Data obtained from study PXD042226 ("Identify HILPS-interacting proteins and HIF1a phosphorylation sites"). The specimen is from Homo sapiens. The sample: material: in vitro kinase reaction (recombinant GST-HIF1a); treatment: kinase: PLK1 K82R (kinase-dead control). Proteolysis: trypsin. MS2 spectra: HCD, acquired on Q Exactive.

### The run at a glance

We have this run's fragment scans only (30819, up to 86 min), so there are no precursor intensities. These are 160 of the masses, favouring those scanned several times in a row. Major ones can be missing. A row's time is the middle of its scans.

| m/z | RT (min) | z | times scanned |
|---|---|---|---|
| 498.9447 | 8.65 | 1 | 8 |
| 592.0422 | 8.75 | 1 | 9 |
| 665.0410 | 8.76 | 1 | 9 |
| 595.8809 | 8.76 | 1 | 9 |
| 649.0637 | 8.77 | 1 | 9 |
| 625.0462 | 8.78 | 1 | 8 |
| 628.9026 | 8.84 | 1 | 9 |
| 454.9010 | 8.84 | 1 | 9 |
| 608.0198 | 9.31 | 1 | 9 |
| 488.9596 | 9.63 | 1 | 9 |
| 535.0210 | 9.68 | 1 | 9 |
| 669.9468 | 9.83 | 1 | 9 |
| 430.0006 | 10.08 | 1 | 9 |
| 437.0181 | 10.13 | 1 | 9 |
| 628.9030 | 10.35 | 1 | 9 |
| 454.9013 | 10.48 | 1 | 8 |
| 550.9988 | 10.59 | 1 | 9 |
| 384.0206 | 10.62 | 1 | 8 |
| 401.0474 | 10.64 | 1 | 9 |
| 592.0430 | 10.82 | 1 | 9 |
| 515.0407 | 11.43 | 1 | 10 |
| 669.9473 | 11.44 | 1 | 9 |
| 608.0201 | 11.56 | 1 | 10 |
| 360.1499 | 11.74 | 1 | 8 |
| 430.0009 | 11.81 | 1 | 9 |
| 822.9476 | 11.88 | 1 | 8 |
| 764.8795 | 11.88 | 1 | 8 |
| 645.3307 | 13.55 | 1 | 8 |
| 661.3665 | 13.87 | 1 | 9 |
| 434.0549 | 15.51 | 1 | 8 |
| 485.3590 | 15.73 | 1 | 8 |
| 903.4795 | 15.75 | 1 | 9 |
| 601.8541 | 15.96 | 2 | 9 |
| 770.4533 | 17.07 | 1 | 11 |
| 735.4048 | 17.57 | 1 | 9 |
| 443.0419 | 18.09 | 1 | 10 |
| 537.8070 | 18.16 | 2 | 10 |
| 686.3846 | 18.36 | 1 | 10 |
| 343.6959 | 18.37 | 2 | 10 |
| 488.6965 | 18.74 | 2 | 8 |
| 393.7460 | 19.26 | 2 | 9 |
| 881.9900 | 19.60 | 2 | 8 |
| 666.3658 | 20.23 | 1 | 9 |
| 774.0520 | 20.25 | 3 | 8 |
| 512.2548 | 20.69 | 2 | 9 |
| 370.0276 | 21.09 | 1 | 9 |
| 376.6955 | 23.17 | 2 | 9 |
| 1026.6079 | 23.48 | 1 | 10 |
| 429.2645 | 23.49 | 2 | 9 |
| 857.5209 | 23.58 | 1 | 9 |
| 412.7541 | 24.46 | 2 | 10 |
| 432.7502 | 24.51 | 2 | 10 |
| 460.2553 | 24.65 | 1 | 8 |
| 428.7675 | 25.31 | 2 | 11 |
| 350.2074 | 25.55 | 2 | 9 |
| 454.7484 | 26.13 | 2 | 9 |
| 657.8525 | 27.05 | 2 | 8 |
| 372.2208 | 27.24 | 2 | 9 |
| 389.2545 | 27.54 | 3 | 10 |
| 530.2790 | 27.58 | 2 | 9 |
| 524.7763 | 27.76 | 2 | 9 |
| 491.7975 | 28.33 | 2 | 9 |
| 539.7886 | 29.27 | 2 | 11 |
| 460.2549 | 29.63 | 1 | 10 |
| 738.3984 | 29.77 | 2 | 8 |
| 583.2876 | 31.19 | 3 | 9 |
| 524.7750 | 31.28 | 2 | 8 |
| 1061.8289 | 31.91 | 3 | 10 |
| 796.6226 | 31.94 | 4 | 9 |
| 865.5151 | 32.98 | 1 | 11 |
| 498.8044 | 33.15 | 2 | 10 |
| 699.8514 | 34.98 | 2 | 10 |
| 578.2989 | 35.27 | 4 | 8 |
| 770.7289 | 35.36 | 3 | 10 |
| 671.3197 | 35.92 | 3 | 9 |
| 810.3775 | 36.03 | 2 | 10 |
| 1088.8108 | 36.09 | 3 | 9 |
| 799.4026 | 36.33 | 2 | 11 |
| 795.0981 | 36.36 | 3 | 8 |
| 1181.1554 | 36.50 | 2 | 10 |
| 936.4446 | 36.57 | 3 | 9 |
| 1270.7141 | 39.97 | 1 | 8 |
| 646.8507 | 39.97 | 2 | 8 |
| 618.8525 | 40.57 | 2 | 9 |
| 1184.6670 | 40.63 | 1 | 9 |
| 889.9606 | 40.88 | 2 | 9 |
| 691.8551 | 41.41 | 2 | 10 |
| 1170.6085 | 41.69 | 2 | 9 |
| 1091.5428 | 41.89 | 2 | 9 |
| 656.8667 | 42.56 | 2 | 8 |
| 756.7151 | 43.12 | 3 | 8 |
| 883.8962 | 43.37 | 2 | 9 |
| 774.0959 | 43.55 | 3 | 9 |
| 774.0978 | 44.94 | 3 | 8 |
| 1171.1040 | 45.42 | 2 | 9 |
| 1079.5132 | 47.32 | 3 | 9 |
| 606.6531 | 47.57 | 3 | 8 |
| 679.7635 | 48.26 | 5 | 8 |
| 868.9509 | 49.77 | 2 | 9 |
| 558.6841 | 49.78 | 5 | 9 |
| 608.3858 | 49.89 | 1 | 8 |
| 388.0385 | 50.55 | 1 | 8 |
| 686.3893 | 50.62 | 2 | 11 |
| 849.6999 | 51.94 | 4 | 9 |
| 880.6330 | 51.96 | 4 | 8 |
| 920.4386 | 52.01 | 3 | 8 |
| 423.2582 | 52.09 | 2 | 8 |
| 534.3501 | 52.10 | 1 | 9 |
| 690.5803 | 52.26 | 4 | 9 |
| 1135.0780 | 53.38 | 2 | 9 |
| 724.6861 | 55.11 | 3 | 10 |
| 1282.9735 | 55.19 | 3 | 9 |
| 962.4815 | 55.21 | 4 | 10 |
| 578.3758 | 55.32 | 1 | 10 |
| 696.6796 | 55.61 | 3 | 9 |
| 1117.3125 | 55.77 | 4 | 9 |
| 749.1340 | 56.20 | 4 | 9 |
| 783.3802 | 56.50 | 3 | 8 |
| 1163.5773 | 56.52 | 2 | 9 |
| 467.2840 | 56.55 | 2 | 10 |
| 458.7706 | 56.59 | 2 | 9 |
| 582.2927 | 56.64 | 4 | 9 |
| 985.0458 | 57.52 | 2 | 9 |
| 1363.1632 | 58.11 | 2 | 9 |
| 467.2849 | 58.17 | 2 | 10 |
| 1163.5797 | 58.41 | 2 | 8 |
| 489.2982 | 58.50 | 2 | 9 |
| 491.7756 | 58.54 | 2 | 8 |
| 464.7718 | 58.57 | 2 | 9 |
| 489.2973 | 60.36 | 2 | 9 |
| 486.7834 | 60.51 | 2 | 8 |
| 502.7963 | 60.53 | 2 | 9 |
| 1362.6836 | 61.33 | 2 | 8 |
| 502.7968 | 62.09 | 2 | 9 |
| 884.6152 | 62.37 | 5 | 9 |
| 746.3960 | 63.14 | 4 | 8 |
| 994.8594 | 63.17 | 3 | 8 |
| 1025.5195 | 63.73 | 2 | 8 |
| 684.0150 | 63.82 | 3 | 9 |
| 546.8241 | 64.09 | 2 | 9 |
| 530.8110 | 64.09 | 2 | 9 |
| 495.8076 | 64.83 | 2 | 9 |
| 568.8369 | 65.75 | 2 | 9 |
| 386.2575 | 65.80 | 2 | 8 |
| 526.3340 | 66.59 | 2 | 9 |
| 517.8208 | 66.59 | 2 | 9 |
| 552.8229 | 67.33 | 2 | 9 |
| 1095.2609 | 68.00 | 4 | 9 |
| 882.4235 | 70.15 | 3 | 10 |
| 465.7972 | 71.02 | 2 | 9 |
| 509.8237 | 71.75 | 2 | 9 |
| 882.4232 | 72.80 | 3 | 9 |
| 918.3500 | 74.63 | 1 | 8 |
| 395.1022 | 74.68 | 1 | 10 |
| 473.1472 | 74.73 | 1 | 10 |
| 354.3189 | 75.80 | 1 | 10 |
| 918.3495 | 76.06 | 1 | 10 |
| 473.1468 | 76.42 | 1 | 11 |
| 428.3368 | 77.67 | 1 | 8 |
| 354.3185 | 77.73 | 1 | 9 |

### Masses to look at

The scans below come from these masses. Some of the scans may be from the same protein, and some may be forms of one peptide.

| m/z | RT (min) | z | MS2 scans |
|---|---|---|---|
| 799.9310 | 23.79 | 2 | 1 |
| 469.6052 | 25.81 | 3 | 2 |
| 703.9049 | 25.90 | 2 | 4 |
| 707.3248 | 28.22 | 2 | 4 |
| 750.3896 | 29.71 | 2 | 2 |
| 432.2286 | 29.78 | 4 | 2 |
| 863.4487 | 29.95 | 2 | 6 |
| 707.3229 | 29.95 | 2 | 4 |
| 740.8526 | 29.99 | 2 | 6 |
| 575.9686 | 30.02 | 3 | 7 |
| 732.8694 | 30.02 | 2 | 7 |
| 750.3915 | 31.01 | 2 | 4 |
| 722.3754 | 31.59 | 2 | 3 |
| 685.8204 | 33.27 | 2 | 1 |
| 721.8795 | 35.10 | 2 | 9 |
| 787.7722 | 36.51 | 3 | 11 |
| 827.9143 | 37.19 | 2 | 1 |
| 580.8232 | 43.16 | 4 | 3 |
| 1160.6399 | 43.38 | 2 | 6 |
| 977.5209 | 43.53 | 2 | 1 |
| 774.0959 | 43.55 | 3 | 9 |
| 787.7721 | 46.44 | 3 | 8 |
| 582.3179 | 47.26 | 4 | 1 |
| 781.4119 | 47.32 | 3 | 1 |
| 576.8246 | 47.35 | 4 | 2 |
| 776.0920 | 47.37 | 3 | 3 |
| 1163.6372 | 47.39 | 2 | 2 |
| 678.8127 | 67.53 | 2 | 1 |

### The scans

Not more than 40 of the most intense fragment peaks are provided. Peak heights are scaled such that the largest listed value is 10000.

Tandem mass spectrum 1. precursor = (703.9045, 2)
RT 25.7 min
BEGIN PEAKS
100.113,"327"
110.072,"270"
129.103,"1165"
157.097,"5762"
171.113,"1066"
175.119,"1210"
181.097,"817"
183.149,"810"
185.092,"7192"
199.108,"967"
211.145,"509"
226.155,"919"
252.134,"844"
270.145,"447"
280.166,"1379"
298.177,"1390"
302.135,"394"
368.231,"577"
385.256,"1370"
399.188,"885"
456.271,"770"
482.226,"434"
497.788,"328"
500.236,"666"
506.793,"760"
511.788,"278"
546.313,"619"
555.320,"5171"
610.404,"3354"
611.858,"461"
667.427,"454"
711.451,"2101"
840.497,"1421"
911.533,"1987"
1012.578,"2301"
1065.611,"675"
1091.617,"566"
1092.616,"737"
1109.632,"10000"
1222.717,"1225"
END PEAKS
Plausible peptides: {"SPLPTAETPKPLR": "99%"}
Source protein: Hypoxia-inducible factor 1-alpha (HIF1A, Q16665)
Identified fragments: a2 157.10, internal-PT-CO 171.11, y1 175.12, internal-PT-H2O 181.10, internal-PL-CO 183.15, b2 185.09, internal-PT 199.11, internal-PL 211.15, internal-PK 226.16, internal-PTA-H2O 252.13, internal-PTA 270.15, b3-H2O 280.17, b3 298.18, internal-TAE 302.14, y3-NH3 368.23, y3 385.26, internal-PTAE 399.19, y8^2 456.27, y9-H2O^2 497.79, internal-PTAET 500.24, y9^2 506.79, y10-H2O^2 546.31, y10^2 555.32, y5 610.40, y11^2 611.86, y6 711.45, y7 840.50, y8 911.53, y9 1012.58, y10-H2O 1091.62, y10-NH3 1092.62, y10 1109.63, y11 1222.72

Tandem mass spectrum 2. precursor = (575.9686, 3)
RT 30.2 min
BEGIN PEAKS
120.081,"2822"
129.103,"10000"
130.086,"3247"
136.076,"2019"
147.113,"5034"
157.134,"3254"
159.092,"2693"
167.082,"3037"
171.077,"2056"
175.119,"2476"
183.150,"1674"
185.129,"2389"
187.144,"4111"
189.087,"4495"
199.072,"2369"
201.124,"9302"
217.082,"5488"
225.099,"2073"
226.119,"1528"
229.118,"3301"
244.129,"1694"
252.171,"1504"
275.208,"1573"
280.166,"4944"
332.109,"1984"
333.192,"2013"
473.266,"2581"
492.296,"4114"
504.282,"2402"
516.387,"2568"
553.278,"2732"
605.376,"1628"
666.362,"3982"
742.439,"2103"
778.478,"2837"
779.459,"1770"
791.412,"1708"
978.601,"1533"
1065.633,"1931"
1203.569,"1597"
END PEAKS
Plausible peptides: {"VESEDTSSLFDKLKK": "99%"}
Source protein: Hypoxia-inducible factor 1-alpha (HIF1A, Q16665)
Identified fragments: F immonium 120.08, y1-H2O 129.10, y1-NH3 130.09, y1 147.11, a2 201.12, b2 229.12, y2 275.21, internal-SED 332.11, internal-LFDK 504.28, y4 516.39, y6 778.48, y8 978.60, y9 1065.63

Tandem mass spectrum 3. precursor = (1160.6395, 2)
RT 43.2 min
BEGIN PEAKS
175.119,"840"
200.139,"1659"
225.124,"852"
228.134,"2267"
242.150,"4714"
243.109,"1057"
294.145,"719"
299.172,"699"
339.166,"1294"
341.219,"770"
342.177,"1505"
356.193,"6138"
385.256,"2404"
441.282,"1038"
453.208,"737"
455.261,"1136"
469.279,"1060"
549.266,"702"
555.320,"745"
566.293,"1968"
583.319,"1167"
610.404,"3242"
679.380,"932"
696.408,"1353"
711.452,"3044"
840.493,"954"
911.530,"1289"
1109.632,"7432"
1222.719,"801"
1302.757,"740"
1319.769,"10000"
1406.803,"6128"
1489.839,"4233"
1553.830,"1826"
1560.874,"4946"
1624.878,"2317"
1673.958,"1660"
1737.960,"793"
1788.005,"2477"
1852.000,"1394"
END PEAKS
Against scan 1, the neutral mass is about 913.47 Da heavier. Shared peaks include scan 1's y3, y5, y6, y7, y8, y10, y10^2 and y11.
Plausible peptides: {"LQNINLAM(+15.99)SPLPTAETPKPLR": "99%"}
Source protein: Hypoxia-inducible factor 1-alpha (HIF1A, Q16665)
Identified fragments: y1 175.12, internal-NI-CO 200.14, b2-NH3 225.12, internal-NI 228.13, b2 242.15, internal-QN 243.11, internal-NLA 299.17, b3-NH3 339.17, internal-INL 341.22, internal-NIN 342.18, b3 356.19, y3 385.26, a4 441.28, internal-NINL 455.26, b4 469.28, y10^2 555.32, b5-NH3 566.29, b5 583.32, y5 610.40, b6-NH3 679.38, b6 696.41, y6 711.45, y7 840.49, y8 911.53, y10 1109.63, y11 1222.72, y12 1319.77, y13 1406.80, y14-CH4SO 1489.84, y14 1553.83, y15-CH4SO 1560.87, y15 1624.88, y16-CH4SO 1673.96, y16 1737.96, y17-CH4SO 1788.01, y17 1852.00

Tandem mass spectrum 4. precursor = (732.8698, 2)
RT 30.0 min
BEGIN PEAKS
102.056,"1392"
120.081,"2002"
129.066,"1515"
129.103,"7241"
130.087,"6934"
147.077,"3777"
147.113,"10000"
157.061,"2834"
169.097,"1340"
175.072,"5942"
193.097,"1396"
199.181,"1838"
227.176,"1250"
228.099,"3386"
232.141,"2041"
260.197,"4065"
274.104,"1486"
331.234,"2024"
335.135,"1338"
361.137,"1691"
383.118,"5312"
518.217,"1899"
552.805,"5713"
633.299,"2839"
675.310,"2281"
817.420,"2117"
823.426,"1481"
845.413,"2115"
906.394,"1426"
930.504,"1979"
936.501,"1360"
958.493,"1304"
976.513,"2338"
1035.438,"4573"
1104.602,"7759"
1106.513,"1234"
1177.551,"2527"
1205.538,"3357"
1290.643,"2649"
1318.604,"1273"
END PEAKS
Plausible peptides: {"SSADPALNQEVALK + a sodium ion in place of a proton (+21.982 Da) (site open)": "90%"}
Source protein: Hypoxia-inducible factor 1-alpha (HIF1A, Q16665)
Identified fragments: y1-H2O 129.10, y1-NH3 130.09, a2 147.08, y1 147.11, b2-H2O 157.06, internal-PA 169.10, b2 175.07, b3-H2O 228.10, y2 260.20, internal-SAD 274.10, y3 331.23, b4 361.14, y10^2 552.81, internal-PALNQE(+21.98) 675.31, y7 823.43, y8 936.50, b10 1035.44, y10 1104.60, a12 1177.55, b12 1205.54

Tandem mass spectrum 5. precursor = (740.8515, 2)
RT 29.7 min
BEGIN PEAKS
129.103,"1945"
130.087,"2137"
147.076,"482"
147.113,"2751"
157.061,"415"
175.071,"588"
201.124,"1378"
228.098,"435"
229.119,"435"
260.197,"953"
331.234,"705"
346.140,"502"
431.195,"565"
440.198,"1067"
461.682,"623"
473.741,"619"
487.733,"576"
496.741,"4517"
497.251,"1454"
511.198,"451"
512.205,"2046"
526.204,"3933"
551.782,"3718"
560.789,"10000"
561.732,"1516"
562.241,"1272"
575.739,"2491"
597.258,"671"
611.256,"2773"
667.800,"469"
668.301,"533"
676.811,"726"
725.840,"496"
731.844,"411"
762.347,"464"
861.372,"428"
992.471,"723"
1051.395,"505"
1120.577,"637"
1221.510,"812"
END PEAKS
Plausible peptides: {"SSADPALNQEVALK and a calcium ion in place of two protons (+37.947 Da), position not fixed by the fragments": "40%", "anything else": "60%"}
Source protein: Hypoxia-inducible factor 1-alpha (HIF1A, Q16665), if the peptide is right
Identified fragments: y1-H2O 129.10, y1-NH3 130.09, a2 147.08, y1 147.11, b2-H2O 157.06, b2 175.07, b3-H2O 228.10, y2 260.20, y3 331.23, y10-H2O^2 551.78, y10^2 560.79, precursor-H2O^2 731.84, b10 1051.40, y10 1120.58, b12 1221.51

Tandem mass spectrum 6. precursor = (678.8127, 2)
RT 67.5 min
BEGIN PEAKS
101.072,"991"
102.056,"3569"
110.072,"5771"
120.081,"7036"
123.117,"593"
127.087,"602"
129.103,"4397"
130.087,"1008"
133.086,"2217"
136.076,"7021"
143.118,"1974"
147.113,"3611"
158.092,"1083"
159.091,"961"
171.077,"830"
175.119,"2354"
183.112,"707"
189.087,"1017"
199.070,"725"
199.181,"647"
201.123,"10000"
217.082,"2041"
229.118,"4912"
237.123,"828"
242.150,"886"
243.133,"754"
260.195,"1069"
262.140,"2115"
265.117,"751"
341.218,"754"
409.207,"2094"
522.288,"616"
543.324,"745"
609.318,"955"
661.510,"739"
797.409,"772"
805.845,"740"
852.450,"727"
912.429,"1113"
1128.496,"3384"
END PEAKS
Relative to scan 2, the neutral mass is about 369.27 Da lighter. Recurring here: that scan's b2 and y1. Shifted by that mass: scan 2's y6 to 409.21 (y3 here), y8 to 609.32 (y5 here).
Plausible peptides: {"VESEDTSSLFDK": "99%"}
Source protein: Hypoxia-inducible factor 1-alpha (HIF1A, Q16665)
Identified fragments: E immonium 102.06, F immonium 120.08, y1-H2O 129.10, y1-NH3 130.09, y1 147.11, internal-TS-H2O 171.08, internal-TS 189.09, internal-ES-H2O 199.07, a2 201.12, internal-ES 217.08, b2 229.12, y2 262.14, y3 409.21, y4 522.29, y5 609.32, y7 797.41, y8 912.43, y10 1128.50

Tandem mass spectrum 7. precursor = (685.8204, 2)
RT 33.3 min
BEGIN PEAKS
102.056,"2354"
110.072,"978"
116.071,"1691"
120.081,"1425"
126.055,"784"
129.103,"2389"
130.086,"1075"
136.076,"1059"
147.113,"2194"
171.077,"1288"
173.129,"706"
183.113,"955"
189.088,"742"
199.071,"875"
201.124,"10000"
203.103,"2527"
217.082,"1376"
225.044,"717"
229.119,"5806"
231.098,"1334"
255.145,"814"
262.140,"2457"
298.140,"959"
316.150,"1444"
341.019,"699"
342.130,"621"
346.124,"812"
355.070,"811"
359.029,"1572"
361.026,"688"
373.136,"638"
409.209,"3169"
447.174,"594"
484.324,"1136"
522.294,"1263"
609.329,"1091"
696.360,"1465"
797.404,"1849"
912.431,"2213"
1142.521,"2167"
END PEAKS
Against scan 6, this peptide measures about 14.02 Da heavier. Recurring here: that scan's b2, y1, y2, y3, y4, y5, y7 and y8. Shifted by that mass: that scan's y10 to 1142.52.
Plausible peptides: {"VESE(+14.02)DTSSLFDK": "90%"}
Source protein: Hypoxia-inducible factor 1-alpha (HIF1A, Q16665)
Identified fragments: E immonium 102.06, F immonium 120.08, y1-H2O 129.10, y1-NH3 130.09, y1 147.11, internal-TS-H2O 171.08, internal-TS 189.09, internal-ES-H2O 199.07, a2 201.12, internal-SE(+14.02)-CO 203.10, internal-ES 217.08, b2 229.12, internal-SE(+14.02) 231.10, y2 262.14, b3-H2O 298.14, b3 316.15, internal-SE(+14.02)D 346.12, y3 409.21, internal-SE(+14.02)DT 447.17, y4 522.29, y5 609.33, y6 696.36, y7 797.40, y8 912.43, y10 1142.52

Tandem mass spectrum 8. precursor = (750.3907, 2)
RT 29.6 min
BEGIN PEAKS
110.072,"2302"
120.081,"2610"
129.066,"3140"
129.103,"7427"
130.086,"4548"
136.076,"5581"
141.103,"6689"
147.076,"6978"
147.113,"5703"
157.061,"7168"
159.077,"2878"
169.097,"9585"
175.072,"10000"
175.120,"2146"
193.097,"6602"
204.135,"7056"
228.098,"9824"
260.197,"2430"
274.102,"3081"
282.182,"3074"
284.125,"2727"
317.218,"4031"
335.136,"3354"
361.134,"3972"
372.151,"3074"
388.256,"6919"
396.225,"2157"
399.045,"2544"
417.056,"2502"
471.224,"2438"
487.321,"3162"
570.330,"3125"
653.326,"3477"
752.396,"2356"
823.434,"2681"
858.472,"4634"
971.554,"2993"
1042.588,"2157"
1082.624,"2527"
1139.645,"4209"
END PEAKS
Plausible peptides: no peptide assigned

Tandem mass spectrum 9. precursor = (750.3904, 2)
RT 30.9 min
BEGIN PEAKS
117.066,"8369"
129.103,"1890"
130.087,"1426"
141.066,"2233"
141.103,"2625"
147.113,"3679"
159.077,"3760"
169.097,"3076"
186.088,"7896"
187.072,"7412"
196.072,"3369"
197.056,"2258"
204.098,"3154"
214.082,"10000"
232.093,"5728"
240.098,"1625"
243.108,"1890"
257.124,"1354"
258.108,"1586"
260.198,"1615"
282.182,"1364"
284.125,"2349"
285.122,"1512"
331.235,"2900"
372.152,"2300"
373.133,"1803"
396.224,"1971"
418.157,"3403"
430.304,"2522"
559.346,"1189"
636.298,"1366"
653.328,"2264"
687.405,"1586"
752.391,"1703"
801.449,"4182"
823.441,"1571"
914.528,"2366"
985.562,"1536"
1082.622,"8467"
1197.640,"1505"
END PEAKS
Relative to scan 4, this peptide measures about 35.04 Da heavier. The peaks in common include scan 4's y1, y2 and y3.
Plausible peptides: {"(+57.02)-SSADPALNQEVALK": "70%", "anything else": "30%"}
Source protein: Hypoxia-inducible factor 1-alpha (HIF1A, Q16665), if the peptide is right
Identified fragments: a1 117.07, y1-H2O 129.10, y1-NH3 130.09, internal-SA-H2O 141.07, internal-PA-CO 141.10, y1 147.11, internal-SA 159.08, internal-PA 169.10, internal-AD 187.07, a2 204.10, b2-H2O 214.08, b2 232.09, internal-QE-H2O 240.10, internal-NQ 243.11, internal-QE 258.11, y2 260.20, internal-PAL 282.18, internal-ADP 284.13, b3-H2O 285.12, y3 331.24, internal-NQE 372.15, internal-PALN 396.22, b4 418.16, y4 430.30, y5 559.35, internal-PALNQE 653.33, y6 687.41, y7 801.45, y8 914.53, y9 985.56, y10 1082.62, y11 1197.64

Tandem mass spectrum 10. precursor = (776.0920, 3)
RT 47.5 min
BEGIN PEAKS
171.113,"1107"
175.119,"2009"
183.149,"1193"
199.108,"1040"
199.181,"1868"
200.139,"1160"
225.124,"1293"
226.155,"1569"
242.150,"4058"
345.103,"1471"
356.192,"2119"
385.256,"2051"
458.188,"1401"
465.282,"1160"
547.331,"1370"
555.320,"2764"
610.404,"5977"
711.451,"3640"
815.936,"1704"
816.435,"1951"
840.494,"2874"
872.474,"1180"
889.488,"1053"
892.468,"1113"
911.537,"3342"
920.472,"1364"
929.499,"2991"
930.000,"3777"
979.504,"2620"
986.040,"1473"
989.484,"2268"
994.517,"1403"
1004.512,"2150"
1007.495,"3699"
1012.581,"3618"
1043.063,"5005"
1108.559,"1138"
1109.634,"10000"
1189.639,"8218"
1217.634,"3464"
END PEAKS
Plausible peptides: no reliable match

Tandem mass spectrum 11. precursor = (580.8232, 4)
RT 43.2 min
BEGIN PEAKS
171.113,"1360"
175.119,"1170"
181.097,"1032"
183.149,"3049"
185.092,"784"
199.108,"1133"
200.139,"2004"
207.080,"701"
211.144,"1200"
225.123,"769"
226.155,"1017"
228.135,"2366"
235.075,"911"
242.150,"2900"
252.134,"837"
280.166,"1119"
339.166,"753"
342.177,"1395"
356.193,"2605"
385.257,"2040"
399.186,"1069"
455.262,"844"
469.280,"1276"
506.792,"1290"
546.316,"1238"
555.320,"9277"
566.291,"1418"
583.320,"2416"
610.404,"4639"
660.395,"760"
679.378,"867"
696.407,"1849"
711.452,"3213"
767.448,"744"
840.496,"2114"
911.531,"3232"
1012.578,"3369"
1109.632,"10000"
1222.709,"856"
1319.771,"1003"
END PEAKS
The same neutral mass as scan 3, in a different charge state and at about the same time. Shared peaks include that scan's y5, y6, y7, y8, y10, y10^2, y11 and y12.
Plausible peptides: {"LQNINLAM(+15.99)SPLPTAETPKPLR": "99%"}
Source protein: Hypoxia-inducible factor 1-alpha (HIF1A, Q16665)
Identified fragments: internal-PT-CO 171.11, y1 175.12, internal-PT-H2O 181.10, internal-PL-CO 183.15, internal-SP 185.09, internal-PT 199.11, internal-NI-CO 200.14, internal-M(+15.99)S-CO 207.08, internal-PL 211.14, b2-NH3 225.12, internal-PK 226.16, internal-NI 228.14, internal-M(+15.99)S 235.08, b2 242.15, b3-NH3 339.17, internal-NIN 342.18, b3 356.19, y3 385.26, internal-PTAE 399.19, internal-NINL 455.26, b4 469.28, y9^2 506.79, y10-H2O^2 546.32, y10^2 555.32, b5-NH3 566.29, b5 583.32, y5 610.40, y12^2 660.40, b6-NH3 679.38, b6 696.41, y6 711.45, b7 767.45, y7 840.50, y8 911.53, y9 1012.58, y10 1109.63, y11 1222.71, y12 1319.77

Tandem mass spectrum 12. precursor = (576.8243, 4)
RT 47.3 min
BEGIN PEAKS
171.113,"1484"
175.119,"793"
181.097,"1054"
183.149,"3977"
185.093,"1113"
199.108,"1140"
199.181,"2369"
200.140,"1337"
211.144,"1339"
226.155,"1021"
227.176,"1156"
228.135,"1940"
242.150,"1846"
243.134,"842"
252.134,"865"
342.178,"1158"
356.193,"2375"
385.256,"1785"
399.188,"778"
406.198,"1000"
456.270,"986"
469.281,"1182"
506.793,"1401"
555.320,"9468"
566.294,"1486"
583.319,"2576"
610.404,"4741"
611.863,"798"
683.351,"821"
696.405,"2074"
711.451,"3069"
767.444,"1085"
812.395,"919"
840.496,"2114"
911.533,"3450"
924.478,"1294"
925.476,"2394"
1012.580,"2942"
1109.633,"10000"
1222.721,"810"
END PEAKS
Against scan 11, this peptide measures about 16.00 Da lighter. Shared peaks include scan 11's y6, y7, y8, y9, y9^2, y10, y10^2 and y11.
Plausible peptides: {"LQNINLAMSPLPTAETPKPLR": "99%"}
Source protein: Hypoxia-inducible factor 1-alpha (HIF1A, Q16665)
Identified fragments: internal-PT-CO 171.11, y1 175.12, internal-PT-H2O 181.10, internal-PL-CO 183.15, internal-SP 185.09, internal-PT 199.11, internal-NI-CO 200.14, internal-PL 211.14, internal-PK 226.16, internal-NI 228.14, b2 242.15, internal-NIN 342.18, b3 356.19, y3 385.26, internal-PTAE 399.19, y8^2 456.27, b4 469.28, y9^2 506.79, y10^2 555.32, b5-NH3 566.29, b5 583.32, y5 610.40, y11^2 611.86, b6 696.41, y6 711.45, b7 767.44, y7 840.50, y8 911.53, y9 1012.58, y10 1109.63, y11 1222.72

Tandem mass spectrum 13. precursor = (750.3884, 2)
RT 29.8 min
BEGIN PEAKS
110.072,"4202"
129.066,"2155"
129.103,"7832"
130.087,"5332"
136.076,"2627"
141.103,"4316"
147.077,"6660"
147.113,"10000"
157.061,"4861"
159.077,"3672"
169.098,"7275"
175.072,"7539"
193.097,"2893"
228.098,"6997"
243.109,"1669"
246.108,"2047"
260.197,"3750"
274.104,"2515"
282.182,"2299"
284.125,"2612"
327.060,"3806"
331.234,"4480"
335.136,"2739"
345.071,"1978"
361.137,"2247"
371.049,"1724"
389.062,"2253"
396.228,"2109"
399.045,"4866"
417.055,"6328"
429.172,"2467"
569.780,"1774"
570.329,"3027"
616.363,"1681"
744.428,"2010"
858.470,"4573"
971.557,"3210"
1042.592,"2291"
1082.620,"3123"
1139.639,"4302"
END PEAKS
Against scan 4, this peptide measures about 35.04 Da heavier. The peaks in common include scan 4's b2, b4, y1, y2 and y3. Moved by the same mass, divided by the ion's charge: that scan's y7 to 858.47, y8 to 971.56, y10 to 1139.64, y10^2 to 570.33.
Plausible peptides: {"SSADPALNQE(+57.02)VALK": "75%", "anything else": "25%"}
Source protein: Hypoxia-inducible factor 1-alpha (HIF1A, Q16665), if the peptide is right
Identified fragments: y1-H2O 129.10, y1-NH3 130.09, internal-PA-CO 141.10, a2 147.08, y1 147.11, b2-H2O 157.06, internal-SA 159.08, internal-PA 169.10, b2 175.07, b3-H2O 228.10, internal-NQ 243.11, b3 246.11, y2 260.20, internal-SAD 274.10, internal-PAL 282.18, internal-ADP 284.13, y3 331.23, b4 361.14, internal-PALN 396.23, internal-NQE(+57.02) 429.17, y10^2 570.33, y5 616.36, y6 744.43, y7 858.47, y8 971.56, y9 1042.59, y10 1139.64

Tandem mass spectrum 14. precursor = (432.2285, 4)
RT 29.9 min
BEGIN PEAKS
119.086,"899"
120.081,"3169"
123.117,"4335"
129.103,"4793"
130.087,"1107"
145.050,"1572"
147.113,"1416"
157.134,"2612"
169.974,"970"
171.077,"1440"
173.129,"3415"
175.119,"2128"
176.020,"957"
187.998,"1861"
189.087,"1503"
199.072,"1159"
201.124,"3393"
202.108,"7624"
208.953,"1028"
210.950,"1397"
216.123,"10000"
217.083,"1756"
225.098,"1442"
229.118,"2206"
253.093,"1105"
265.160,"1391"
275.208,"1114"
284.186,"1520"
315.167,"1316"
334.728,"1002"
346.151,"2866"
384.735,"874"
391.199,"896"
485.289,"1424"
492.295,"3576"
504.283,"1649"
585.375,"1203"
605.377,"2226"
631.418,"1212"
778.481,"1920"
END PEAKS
The same neutral mass as scan 2, at another charge and at about the same time. Shared peaks include scan 2's b2, y1, y2 and y6.
Plausible peptides: {"VESEDTSSLFDKLKK": "90%"}
Source protein: Hypoxia-inducible factor 1-alpha (HIF1A, Q16665)
Identified fragments: F immonium 120.08, y1-H2O 129.10, y1-NH3 130.09, y1 147.11, a2 201.12, b2 229.12, y2 275.21, y5 631.42, y6 778.48

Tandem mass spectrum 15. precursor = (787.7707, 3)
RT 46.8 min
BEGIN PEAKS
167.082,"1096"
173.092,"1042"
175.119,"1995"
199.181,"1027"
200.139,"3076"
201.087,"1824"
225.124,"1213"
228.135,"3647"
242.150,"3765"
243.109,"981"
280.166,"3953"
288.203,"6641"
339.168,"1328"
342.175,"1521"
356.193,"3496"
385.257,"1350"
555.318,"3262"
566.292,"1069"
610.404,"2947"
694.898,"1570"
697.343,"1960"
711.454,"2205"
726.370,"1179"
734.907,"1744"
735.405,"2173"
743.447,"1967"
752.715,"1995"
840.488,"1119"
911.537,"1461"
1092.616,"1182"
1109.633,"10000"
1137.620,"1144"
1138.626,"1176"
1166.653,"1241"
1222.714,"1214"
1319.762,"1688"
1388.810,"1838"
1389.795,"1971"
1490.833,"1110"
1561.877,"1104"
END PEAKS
Plausible peptides: none found

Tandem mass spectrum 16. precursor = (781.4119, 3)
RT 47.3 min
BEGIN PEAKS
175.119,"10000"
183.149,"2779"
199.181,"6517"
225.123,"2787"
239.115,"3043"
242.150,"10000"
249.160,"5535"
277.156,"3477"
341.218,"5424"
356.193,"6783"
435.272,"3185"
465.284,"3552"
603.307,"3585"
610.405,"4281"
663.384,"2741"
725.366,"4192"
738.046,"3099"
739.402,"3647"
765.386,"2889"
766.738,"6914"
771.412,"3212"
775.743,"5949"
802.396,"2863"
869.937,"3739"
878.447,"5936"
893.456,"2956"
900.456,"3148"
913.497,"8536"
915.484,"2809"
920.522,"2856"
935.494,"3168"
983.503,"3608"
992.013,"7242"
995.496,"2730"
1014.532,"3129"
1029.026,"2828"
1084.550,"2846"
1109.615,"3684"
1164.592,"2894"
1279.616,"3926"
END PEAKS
Plausible peptides: {"LQNINLAMSPLPTAETPKPLR + a calcium ion in place of two protons (+37.947 Da) (site open)": "40%", "anything else": "60%"}
Source protein: Hypoxia-inducible factor 1-alpha (HIF1A, Q16665), if the peptide is right
Identified fragments: y1 175.12, b2-NH3 225.12, b2 242.15, internal-INL 341.22, b3 356.19, y5 610.41, precursor-NH3^3 775.74, y7 878.45, b20^2 1084.55

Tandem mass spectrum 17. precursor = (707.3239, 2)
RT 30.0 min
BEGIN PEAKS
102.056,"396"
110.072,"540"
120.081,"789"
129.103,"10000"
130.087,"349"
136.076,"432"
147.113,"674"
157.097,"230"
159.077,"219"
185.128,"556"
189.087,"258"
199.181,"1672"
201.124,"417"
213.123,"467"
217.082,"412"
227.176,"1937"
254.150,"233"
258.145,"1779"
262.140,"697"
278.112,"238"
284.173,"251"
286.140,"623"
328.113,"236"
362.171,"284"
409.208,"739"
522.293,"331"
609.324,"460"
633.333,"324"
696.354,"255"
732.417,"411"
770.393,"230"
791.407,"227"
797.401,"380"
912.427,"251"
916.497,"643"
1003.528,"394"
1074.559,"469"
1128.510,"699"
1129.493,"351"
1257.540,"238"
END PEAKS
Compared with scan 6, this peptide measures about 57.02 Da heavier. Recurring here: scan 6's y1, y2, y3, y4, y5, y7, y8 and y10. Shifted by that mass: that scan's b2 to 286.14.
Plausible peptides: {"(+57.02)-VESEDTSSLFDK": "90%"}
Source protein: Hypoxia-inducible factor 1-alpha (HIF1A, Q16665)
Identified fragments: E immonium 102.06, F immonium 120.08, a1 129.10, y1-NH3 130.09, y1 147.11, b1 157.10, internal-TS 189.09, internal-SL 201.12, internal-ES 217.08, a2 258.15, y2 262.14, b2 286.14, y3 409.21, y4 522.29, y5 609.32, y6 696.35, y7 797.40, y8 912.43, y10 1128.51, y11 1257.54

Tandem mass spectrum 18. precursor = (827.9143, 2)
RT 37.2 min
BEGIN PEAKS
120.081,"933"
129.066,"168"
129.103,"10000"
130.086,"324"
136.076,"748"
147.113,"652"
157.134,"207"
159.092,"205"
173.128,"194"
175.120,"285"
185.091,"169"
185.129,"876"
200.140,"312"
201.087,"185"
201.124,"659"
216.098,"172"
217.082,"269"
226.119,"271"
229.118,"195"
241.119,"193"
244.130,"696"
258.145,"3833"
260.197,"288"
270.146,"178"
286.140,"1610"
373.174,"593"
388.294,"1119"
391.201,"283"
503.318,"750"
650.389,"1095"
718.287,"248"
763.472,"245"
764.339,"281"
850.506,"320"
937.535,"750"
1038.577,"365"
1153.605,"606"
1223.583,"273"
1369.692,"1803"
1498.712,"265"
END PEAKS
Against scan 17, this peptide measures about 241.18 Da heavier. Recurring here: that scan's b2 and y1. Moved by the same mass: scan 17's y2 to 503.32 (y4 here), y3 to 650.39 (y5 here), y4 to 763.47 (y6 here), y5 to 850.51 (y7 here), y6 to 937.54 (y8 here).
Plausible peptides: {"(+57.02)-VESEDTSSLFDKLK": "80%", "VE(+57.02)SEDTSSLFDKLK": "10%"}
The peaks do not settle the modification site.
Source protein: Hypoxia-inducible factor 1-alpha (HIF1A, Q16665)
Identified fragments, assuming the first: F immonium 120.08, a1 129.10, y1-NH3 130.09, y1 147.11, internal-SL-CO 173.13, internal-SL 201.12, internal-ES 217.08, internal-DK 244.13, a2 258.15, y2 260.20, b2 286.14, b3 373.17, y3 388.29, internal-FDK 391.20, y4 503.32, y5 650.39, b6 718.29, y6 763.47, y7 850.51, y8 937.54, y9 1038.58, y10 1153.61, y12 1369.69, y13 1498.71

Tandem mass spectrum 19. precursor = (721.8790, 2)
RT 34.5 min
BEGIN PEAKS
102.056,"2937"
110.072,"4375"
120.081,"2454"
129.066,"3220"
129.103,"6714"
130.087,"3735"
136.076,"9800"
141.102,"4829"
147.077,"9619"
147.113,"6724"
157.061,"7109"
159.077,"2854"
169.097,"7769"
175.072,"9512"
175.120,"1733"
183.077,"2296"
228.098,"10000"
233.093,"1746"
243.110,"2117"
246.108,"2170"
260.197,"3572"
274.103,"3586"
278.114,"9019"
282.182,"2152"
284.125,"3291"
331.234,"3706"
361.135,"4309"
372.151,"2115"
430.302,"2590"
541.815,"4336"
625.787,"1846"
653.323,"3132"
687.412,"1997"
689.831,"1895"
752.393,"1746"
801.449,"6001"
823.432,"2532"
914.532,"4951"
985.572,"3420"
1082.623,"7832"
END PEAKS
Compared with scan 4, the neutral mass is about 21.98 Da lighter. Recurring here: scan 4's b2, b4, y1, y2 and y3. Moved by the same mass, divided by the ion's charge: scan 4's y7 to 801.45, y8 to 914.53, y10 to 1082.62, y10^2 to 541.82.
Plausible peptides: {"SSADPALNQEVALK": "99%"}
Source protein: Hypoxia-inducible factor 1-alpha (HIF1A, Q16665)
Identified fragments: E immonium 102.06, y1-H2O 129.10, y1-NH3 130.09, internal-PA-CO 141.10, a2 147.08, y1 147.11, b2-H2O 157.06, internal-SA 159.08, internal-PA 169.10, b2 175.07, b3-H2O 228.10, internal-NQ 243.11, b3 246.11, y2 260.20, internal-SAD 274.10, internal-PAL 282.18, internal-ADP 284.13, y3 331.23, b4 361.14, internal-NQE 372.15, y4 430.30, y10^2 541.82, internal-PALNQE 653.32, y7 801.45, y8 914.53, y9 985.57, y10 1082.62

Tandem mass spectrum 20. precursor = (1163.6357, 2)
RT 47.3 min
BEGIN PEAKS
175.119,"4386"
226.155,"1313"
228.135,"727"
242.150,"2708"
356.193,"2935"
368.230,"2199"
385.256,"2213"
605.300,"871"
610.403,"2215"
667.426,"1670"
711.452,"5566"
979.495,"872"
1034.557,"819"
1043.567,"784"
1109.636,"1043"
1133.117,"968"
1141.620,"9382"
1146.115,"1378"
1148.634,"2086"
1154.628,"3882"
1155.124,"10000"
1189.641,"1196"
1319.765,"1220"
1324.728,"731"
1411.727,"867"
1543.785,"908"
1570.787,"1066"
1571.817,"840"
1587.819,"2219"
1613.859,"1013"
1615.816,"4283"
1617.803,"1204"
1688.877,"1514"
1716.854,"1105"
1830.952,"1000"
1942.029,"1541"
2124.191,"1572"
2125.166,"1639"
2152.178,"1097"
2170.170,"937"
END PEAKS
Plausible peptides: no confident match

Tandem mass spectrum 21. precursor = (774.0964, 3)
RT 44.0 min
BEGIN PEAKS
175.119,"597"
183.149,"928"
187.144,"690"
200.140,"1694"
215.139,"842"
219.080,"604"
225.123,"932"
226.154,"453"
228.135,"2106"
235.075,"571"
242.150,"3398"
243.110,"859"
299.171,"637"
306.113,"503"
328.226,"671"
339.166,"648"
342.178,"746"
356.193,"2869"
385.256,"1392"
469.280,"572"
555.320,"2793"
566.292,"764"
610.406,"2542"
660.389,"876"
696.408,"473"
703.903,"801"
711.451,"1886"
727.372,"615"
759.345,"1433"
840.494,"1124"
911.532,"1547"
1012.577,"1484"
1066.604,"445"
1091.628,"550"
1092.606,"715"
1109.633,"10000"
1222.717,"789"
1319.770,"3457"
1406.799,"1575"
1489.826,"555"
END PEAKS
The same neutral mass as scan 3, at another charge. Shared peaks include scan 3's y6, y7, y8, y10, y10^2, y11, y12 and y13.
Plausible peptides: {"LQNINLAM(+15.99)SPLPTAETPKPLR": "99%"}
Source protein: Hypoxia-inducible factor 1-alpha (HIF1A, Q16665)
Identified fragments: y1 175.12, internal-NI-CO 200.14, internal-AM(+15.99) 219.08, b2-NH3 225.12, internal-PK 226.15, internal-NI 228.14, internal-M(+15.99)S 235.08, b2 242.15, internal-QN 243.11, internal-NLA 299.17, internal-AM(+15.99)S 306.11, b3-NH3 339.17, internal-NIN 342.18, b3 356.19, y3 385.26, b4 469.28, y10^2 555.32, b5-NH3 566.29, y5 610.41, y12^2 660.39, b6 696.41, y13^2 703.90, y6 711.45, y7 840.49, y8 911.53, y9 1012.58, y10-H2O 1091.63, y10-NH3 1092.61, y10 1109.63, y11 1222.72, y12 1319.77, y13 1406.80

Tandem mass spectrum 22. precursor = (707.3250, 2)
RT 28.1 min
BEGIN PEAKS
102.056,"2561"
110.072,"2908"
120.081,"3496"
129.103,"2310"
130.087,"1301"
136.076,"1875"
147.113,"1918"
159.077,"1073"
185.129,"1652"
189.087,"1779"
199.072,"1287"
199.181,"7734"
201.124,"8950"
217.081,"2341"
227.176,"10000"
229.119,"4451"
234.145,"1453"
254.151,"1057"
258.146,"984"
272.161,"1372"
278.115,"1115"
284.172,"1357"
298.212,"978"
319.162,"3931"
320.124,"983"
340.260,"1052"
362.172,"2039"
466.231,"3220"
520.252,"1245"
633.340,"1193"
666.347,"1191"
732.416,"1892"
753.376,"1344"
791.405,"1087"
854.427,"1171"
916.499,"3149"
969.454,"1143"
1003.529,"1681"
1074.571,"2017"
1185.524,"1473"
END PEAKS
Against scan 6, this peptide measures about 57.02 Da heavier. Recurring here: that scan's b2 and y1. Moved by the same mass: scan 6's y2 to 319.16, y3 to 466.23, y5 to 666.35, y7 to 854.43, y8 to 969.45.
Plausible peptides: {"VESEDTSSLFD(+57.02)K": "90%"}
Source protein: Hypoxia-inducible factor 1-alpha (HIF1A, Q16665)
Identified fragments: E immonium 102.06, F immonium 120.08, y1-H2O 129.10, y1-NH3 130.09, y1 147.11, a2 201.12, b2 229.12, y2 319.16, y3 466.23, y5 666.35, y6 753.38, y7 854.43, y8 969.45, y10 1185.52

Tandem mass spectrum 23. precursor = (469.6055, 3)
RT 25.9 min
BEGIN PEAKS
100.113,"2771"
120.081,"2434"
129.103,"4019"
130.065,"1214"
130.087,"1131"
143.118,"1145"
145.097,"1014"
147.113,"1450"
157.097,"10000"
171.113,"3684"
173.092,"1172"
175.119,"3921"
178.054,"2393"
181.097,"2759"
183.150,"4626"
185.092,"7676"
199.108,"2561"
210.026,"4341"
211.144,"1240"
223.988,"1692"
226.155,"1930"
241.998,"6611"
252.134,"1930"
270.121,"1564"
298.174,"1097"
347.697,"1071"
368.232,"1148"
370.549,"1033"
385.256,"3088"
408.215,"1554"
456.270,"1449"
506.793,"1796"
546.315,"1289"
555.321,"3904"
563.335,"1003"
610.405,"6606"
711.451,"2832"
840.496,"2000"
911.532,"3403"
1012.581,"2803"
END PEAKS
The same neutral mass as scan 1, at another charge and at about the same time. The peaks in common include that scan's y5, y6, y7, y8, y8^2, y9, y9^2 and y10^2.
Plausible peptides: {"SPLPTAETPKPLR": "99%"}
Source protein: Hypoxia-inducible factor 1-alpha (HIF1A, Q16665)
Identified fragments: internal-TA-CO 145.10, a2 157.10, internal-PT-CO 171.11, internal-TA 173.09, y1 175.12, internal-PT-H2O 181.10, internal-PL-CO 183.15, b2 185.09, internal-PT 199.11, internal-PL 211.14, internal-PK 226.16, b3 298.17, y3-NH3 368.23, y10^3 370.55, y3 385.26, y8^2 456.27, y9^2 506.79, y10-H2O^2 546.32, y10^2 555.32, y5 610.41, y6 711.45, y7 840.50, y8 911.53, y9 1012.58

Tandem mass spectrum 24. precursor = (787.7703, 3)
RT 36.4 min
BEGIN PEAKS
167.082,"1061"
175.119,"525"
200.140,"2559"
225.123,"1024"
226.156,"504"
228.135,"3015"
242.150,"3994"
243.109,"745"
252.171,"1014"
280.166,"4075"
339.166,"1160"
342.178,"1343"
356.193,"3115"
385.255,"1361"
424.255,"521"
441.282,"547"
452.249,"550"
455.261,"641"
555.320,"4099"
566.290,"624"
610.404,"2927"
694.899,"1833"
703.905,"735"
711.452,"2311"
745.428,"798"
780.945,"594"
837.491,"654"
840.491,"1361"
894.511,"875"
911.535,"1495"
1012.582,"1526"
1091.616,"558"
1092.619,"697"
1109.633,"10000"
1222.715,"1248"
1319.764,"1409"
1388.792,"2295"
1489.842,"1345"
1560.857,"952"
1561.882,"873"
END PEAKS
Plausible peptides: no confident match

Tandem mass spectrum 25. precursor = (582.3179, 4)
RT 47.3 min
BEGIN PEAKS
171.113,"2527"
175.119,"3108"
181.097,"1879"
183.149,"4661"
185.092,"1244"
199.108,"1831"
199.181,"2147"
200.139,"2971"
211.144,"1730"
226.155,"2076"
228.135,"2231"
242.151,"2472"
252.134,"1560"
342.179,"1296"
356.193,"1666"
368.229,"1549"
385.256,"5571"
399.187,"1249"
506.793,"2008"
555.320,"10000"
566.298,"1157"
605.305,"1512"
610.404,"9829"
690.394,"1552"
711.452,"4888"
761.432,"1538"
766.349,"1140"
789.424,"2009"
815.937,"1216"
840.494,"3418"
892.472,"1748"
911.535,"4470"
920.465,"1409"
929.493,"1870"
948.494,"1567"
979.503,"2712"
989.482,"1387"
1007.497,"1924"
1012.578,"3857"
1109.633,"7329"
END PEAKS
Plausible peptides: unknown

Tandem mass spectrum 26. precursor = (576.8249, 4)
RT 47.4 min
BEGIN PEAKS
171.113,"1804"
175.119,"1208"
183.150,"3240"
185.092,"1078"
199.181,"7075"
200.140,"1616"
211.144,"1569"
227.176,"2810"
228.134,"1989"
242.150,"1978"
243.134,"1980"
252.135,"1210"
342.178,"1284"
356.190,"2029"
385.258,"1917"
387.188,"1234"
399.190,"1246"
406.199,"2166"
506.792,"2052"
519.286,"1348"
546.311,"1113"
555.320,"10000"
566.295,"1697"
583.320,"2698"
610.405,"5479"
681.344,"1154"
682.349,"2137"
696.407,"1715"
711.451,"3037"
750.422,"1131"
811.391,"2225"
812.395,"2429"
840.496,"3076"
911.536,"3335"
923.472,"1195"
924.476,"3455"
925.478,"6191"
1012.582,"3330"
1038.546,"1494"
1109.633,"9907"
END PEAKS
Same precursor as scan 12 and at about the same time. The peaks in common include that scan's y5, y6, y7, y8, y9, y9^2, y10 and y10^2.
Plausible peptides: {"LQNINLAMSPLPTAETPKPLR": "99%"}
Source protein: Hypoxia-inducible factor 1-alpha (HIF1A, Q16665)
Identified fragments: y1 175.12, internal-PL-CO 183.15, internal-SP 185.09, internal-NI-CO 200.14, internal-PL 211.14, internal-NI 228.13, b2 242.15, internal-NIN 342.18, b3 356.19, y3 385.26, internal-PTAE 399.19, y9^2 506.79, y10-H2O^2 546.31, y10^2 555.32, b5-NH3 566.30, b5 583.32, y5 610.41, b6 696.41, y6 711.45, b7-NH3 750.42, y7 840.50, y8 911.54, y9 1012.58, y10 1109.63

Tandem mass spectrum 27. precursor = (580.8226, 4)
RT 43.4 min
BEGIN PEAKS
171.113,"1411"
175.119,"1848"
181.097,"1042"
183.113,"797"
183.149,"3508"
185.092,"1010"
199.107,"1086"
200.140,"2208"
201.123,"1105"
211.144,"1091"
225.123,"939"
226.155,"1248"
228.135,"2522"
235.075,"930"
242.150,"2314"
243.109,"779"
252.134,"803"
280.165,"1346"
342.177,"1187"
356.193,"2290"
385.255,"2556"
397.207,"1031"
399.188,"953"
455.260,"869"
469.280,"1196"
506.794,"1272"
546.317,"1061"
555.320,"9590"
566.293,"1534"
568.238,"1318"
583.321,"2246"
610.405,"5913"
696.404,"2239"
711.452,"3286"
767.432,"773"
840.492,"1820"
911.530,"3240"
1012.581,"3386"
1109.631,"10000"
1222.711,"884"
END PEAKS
Same precursor as scan 11 and at about the same time. Shared peaks include that scan's y6, y7, y8, y9, y9^2, y10, y10^2 and y11.
Plausible peptides: {"LQNINLAM(+15.99)SPLPTAETPKPLR": "99%"}
Source protein: Hypoxia-inducible factor 1-alpha (HIF1A, Q16665)
Identified fragments: internal-PT-CO 171.11, y1 175.12, internal-PT-H2O 181.10, internal-PL-CO 183.15, internal-SP 185.09, internal-PT 199.11, internal-NI-CO 200.14, internal-PL 211.14, b2-NH3 225.12, internal-PK 226.16, internal-NI 228.14, internal-M(+15.99)S 235.08, b2 242.15, internal-QN 243.11, internal-NIN 342.18, b3 356.19, y3 385.26, internal-PTAE 399.19, internal-NINL 455.26, b4 469.28, y9^2 506.79, y10-H2O^2 546.32, y10^2 555.32, b5-NH3 566.29, b5 583.32, y5 610.41, b6 696.40, y6 711.45, y7 840.49, y8 911.53, y9 1012.58, y10 1109.63, y11 1222.71

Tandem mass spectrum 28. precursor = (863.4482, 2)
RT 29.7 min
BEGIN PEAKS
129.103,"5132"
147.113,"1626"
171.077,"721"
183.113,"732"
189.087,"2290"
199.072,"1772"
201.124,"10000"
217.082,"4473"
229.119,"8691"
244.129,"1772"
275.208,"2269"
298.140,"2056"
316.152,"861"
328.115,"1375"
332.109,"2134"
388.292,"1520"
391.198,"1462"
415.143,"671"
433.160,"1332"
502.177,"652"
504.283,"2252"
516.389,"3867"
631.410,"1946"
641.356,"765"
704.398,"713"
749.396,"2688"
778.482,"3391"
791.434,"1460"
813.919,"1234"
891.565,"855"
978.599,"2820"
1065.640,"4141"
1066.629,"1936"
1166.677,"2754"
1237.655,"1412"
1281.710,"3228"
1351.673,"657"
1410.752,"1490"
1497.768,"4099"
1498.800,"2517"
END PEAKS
Same neutral mass as scan 2, in a different charge state and at about the same time. The peaks in common include that scan's b2, y1, y2, y4, y6, y8 and y9.
Plausible peptides: {"VESEDTSSLFDKLKK": "99%"}
Source protein: Hypoxia-inducible factor 1-alpha (HIF1A, Q16665)
Identified fragments: y1-H2O 129.10, y1 147.11, internal-TS-H2O 171.08, internal-TS 189.09, internal-ES-H2O 199.07, a2 201.12, internal-ES 217.08, b2 229.12, internal-DK 244.13, y2 275.21, b3-H2O 298.14, b3 316.15, internal-SED 332.11, y3 388.29, internal-FDK 391.20, internal-SEDT 433.16, internal-LFDK 504.28, y4 516.39, y5 631.41, y11^2 641.36, y13^2 749.40, y6 778.48, y14^2 813.92, y7 891.57, y8 978.60, y9 1065.64, y10 1166.68, y11 1281.71, y12 1410.75, y13 1497.77

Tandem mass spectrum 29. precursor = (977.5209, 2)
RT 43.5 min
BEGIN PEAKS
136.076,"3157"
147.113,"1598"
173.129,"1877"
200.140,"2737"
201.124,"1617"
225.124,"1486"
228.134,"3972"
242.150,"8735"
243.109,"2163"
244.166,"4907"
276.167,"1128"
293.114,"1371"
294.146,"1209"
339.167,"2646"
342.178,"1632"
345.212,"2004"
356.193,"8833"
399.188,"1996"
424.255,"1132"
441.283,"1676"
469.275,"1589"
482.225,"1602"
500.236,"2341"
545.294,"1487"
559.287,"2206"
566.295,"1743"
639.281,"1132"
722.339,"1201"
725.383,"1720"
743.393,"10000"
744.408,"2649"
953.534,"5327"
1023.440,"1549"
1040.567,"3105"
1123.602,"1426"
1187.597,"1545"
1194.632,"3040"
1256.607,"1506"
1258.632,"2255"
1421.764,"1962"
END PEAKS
Relative to scan 27, this peptide measures about 366.23 Da lighter. Recurring here: scan 27's b2, b3 and b4. Shifted by that mass: scan 27's y5 to 244.17 (y2 here), y6 to 345.21 (y3 here), y8 to 545.29 (y5 here), y10 to 743.39 (y7 here).
Plausible peptides: {"LQNINLAM(+15.99)SPLPTAETPK": "99%"}
Source protein: Hypoxia-inducible factor 1-alpha (HIF1A, Q16665)
Identified fragments: y1 147.11, internal-NI-CO 200.14, b2-NH3 225.12, internal-NI 228.13, b2 242.15, internal-QN 243.11, y2 244.17, b3-NH3 339.17, internal-NIN 342.18, y3 345.21, b3 356.19, internal-PTAE 399.19, a4 441.28, b4 469.28, internal-PTAET 500.24, y5 545.29, b5-NH3 566.30, y7-H2O 725.38, y7 743.39, y9 953.53, y10 1040.57, y11-CH4SO 1123.60, y11 1187.60, y12-CH4SO 1194.63, y12 1258.63, y14-CH4SO 1421.76

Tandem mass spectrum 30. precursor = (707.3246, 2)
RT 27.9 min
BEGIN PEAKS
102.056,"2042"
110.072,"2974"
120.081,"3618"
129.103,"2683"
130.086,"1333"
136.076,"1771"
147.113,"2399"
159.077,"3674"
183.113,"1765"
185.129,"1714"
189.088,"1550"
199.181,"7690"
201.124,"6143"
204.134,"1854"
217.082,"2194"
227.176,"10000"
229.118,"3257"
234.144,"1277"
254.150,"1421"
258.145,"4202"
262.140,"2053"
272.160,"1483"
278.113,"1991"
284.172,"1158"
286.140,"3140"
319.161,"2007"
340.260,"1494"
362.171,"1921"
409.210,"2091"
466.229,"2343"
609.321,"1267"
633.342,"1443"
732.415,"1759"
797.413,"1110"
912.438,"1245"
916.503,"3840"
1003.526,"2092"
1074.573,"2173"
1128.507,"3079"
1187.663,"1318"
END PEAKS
Plausible peptides: {"(+57.02)-VESEDTSSLFDK": "45%", "VE(+57.02)SEDTSSLFDK": "25%", "anything else": "30%"}
The peaks do not settle the modification site.
Source protein: Hypoxia-inducible factor 1-alpha (HIF1A, Q16665), if the peptide is right
Identified fragments, assuming the first: E immonium 102.06, F immonium 120.08, a1 129.10, y1-NH3 130.09, y1 147.11, a2 258.15, y2 262.14, b2 286.14, y3 409.21, y5 609.32, y7 797.41, y8 912.44, y10 1128.51

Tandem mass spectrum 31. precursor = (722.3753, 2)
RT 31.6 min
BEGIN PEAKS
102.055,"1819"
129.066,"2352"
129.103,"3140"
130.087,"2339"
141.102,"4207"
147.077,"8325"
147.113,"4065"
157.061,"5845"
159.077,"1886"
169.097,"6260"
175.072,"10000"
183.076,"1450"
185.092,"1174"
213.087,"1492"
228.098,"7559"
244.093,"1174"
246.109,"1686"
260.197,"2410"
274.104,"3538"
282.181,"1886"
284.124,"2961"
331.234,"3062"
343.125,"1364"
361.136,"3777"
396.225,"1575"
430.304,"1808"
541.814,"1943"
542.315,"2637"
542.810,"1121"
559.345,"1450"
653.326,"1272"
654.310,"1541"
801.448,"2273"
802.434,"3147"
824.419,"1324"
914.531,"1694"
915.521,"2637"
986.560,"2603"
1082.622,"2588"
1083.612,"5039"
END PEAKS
Plausible peptides: {"SSADPALNQ(+0.98)EVALK": "35%", "SSADPALN(+0.98)QEVALK": "30%", "SSADPALNQEVALK via the M+1 peak": "30%"}
Source protein: Hypoxia-inducible factor 1-alpha (HIF1A, Q16665)
Identified fragments, assuming the first: E immonium 102.06, y1-H2O 129.10, y1-NH3 130.09, internal-PA-CO 141.10, a2 147.08, y1 147.11, b2-H2O 157.06, internal-SA 159.08, internal-PA 169.10, b2 175.07, internal-DP-CO 185.09, internal-DP 213.09, b3-H2O 228.10, internal-NQ(+0.98) 244.09, b3 246.11, y2 260.20, internal-SAD 274.10, internal-PAL 282.18, internal-ADP 284.12, y3 331.23, b4-H2O 343.13, b4 361.14, internal-PALN 396.23, y4 430.30, y5 559.35, internal-PALNQ(+0.98)E 654.31, y7 802.43, y8 915.52, y9 986.56, y10 1083.61

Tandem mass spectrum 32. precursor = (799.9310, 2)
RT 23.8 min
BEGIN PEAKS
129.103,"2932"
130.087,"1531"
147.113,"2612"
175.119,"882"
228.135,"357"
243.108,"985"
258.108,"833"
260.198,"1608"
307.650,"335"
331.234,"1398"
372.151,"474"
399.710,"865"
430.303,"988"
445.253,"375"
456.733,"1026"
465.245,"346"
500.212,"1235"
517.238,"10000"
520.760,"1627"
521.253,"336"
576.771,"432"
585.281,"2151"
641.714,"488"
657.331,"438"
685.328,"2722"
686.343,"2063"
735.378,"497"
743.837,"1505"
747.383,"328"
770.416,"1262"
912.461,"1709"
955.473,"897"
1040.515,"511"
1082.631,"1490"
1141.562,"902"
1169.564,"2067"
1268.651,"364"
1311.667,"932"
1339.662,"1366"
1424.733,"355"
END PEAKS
Relative to scan 19, this peptide measures about 156.10 Da heavier. The peaks in common include that scan's y1, y2, y3, y4 and y10. Moved by the same mass: scan 19's b4 to 517.24 (b5 here).
Plausible peptides: {"RSSADPALNQEVALK": "99%"}
Source protein: Hypoxia-inducible factor 1-alpha (HIF1A, Q16665)
Identified fragments: y1-H2O 129.10, y1-NH3 130.09, y1 147.11, internal-LN 228.14, internal-NQ 243.11, internal-QE 258.11, y2 260.20, y3 331.23, internal-NQE 372.15, b8^2 399.71, y4 430.30, b9^2 456.73, b5-NH3 500.21, b5 517.24, b10^2 520.76, b11-NH3^2 576.77, b11^2 585.28, a7 657.33, b7 685.33, b9 912.46, b10 1040.52, y10 1082.63, a11 1141.56, b11 1169.56, a13 1311.67, b13 1339.66, y14-H2O 1424.73

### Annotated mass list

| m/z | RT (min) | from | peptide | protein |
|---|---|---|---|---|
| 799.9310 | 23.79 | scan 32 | RSSADPALNQEVALK | HIF1A |
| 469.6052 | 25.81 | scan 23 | SPLPTAETPKPLR | HIF1A |
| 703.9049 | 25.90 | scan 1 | SPLPTAETPKPLR | HIF1A |
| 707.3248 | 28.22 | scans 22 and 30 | VESEDTSSLFD(+57.02)K | HIF1A |
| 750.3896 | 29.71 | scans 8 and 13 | SSADPALNQE(+57.02)VALK (uncertain) | HIF1A, if the peptide is right |
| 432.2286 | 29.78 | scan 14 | VESEDTSSLFDKLKK | HIF1A |
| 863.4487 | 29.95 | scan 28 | VESEDTSSLFDKLKK | HIF1A |
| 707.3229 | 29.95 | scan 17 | (+57.02)-VESEDTSSLFDK | HIF1A |
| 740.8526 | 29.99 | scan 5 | SSADPALNQEVALK with a calcium ion in place of two protons (+37.947 Da); the site is not settled (only a guess) | HIF1A, if the peptide is right |
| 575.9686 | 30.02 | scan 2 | VESEDTSSLFDKLKK | HIF1A |
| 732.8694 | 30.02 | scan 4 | SSADPALNQEVALK and a sodium ion in place of a proton (+21.982 Da), position not fixed by the fragments | HIF1A |
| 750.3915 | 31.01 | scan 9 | (+57.02)-SSADPALNQEVALK (uncertain) | HIF1A, if the peptide is right |
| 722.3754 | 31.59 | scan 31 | SSADPALNQ(+0.98)EVALK (modification uncertain) | HIF1A |
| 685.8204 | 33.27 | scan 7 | VESE(+14.02)DTSSLFDK | HIF1A |
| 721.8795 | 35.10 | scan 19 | SSADPALNQEVALK | HIF1A |
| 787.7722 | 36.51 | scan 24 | unknown | - |
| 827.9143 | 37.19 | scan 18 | (+57.02)-VESEDTSSLFDKLK (site uncertain) | HIF1A |
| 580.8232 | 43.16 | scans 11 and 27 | LQNINLAM(+15.99)SPLPTAETPKPLR | HIF1A |
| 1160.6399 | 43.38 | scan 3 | LQNINLAM(+15.99)SPLPTAETPKPLR | HIF1A |
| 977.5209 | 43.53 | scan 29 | LQNINLAM(+15.99)SPLPTAETPK | HIF1A |
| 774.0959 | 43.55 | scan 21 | LQNINLAM(+15.99)SPLPTAETPKPLR | HIF1A |
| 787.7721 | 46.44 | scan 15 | unknown | - |
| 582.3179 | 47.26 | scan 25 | unknown | - |
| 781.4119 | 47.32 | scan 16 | LQNINLAMSPLPTAETPKPLR + a calcium ion in place of two protons (+37.947 Da) (site open) (only a guess) | HIF1A, if the peptide is right |
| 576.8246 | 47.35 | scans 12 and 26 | LQNINLAMSPLPTAETPKPLR | HIF1A |
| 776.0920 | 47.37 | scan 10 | unknown | - |
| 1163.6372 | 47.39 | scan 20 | unknown | - |
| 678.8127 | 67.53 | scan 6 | VESEDTSSLFDK | HIF1A |

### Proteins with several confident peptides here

- Scans 1, 2, 3, 4, 6, 7, 11, 12, 14, 17, 18, 19, 21, 22, 23, 26, 27, 28, 29, 31 and 32: 8 peptides of Hypoxia-inducible factor 1-alpha (HIF1A, Q16665). These scans cover residues 378-392 and 443-477 of its 826 residues. Scans 5, 9, 13, 16 and 30 may belong here too.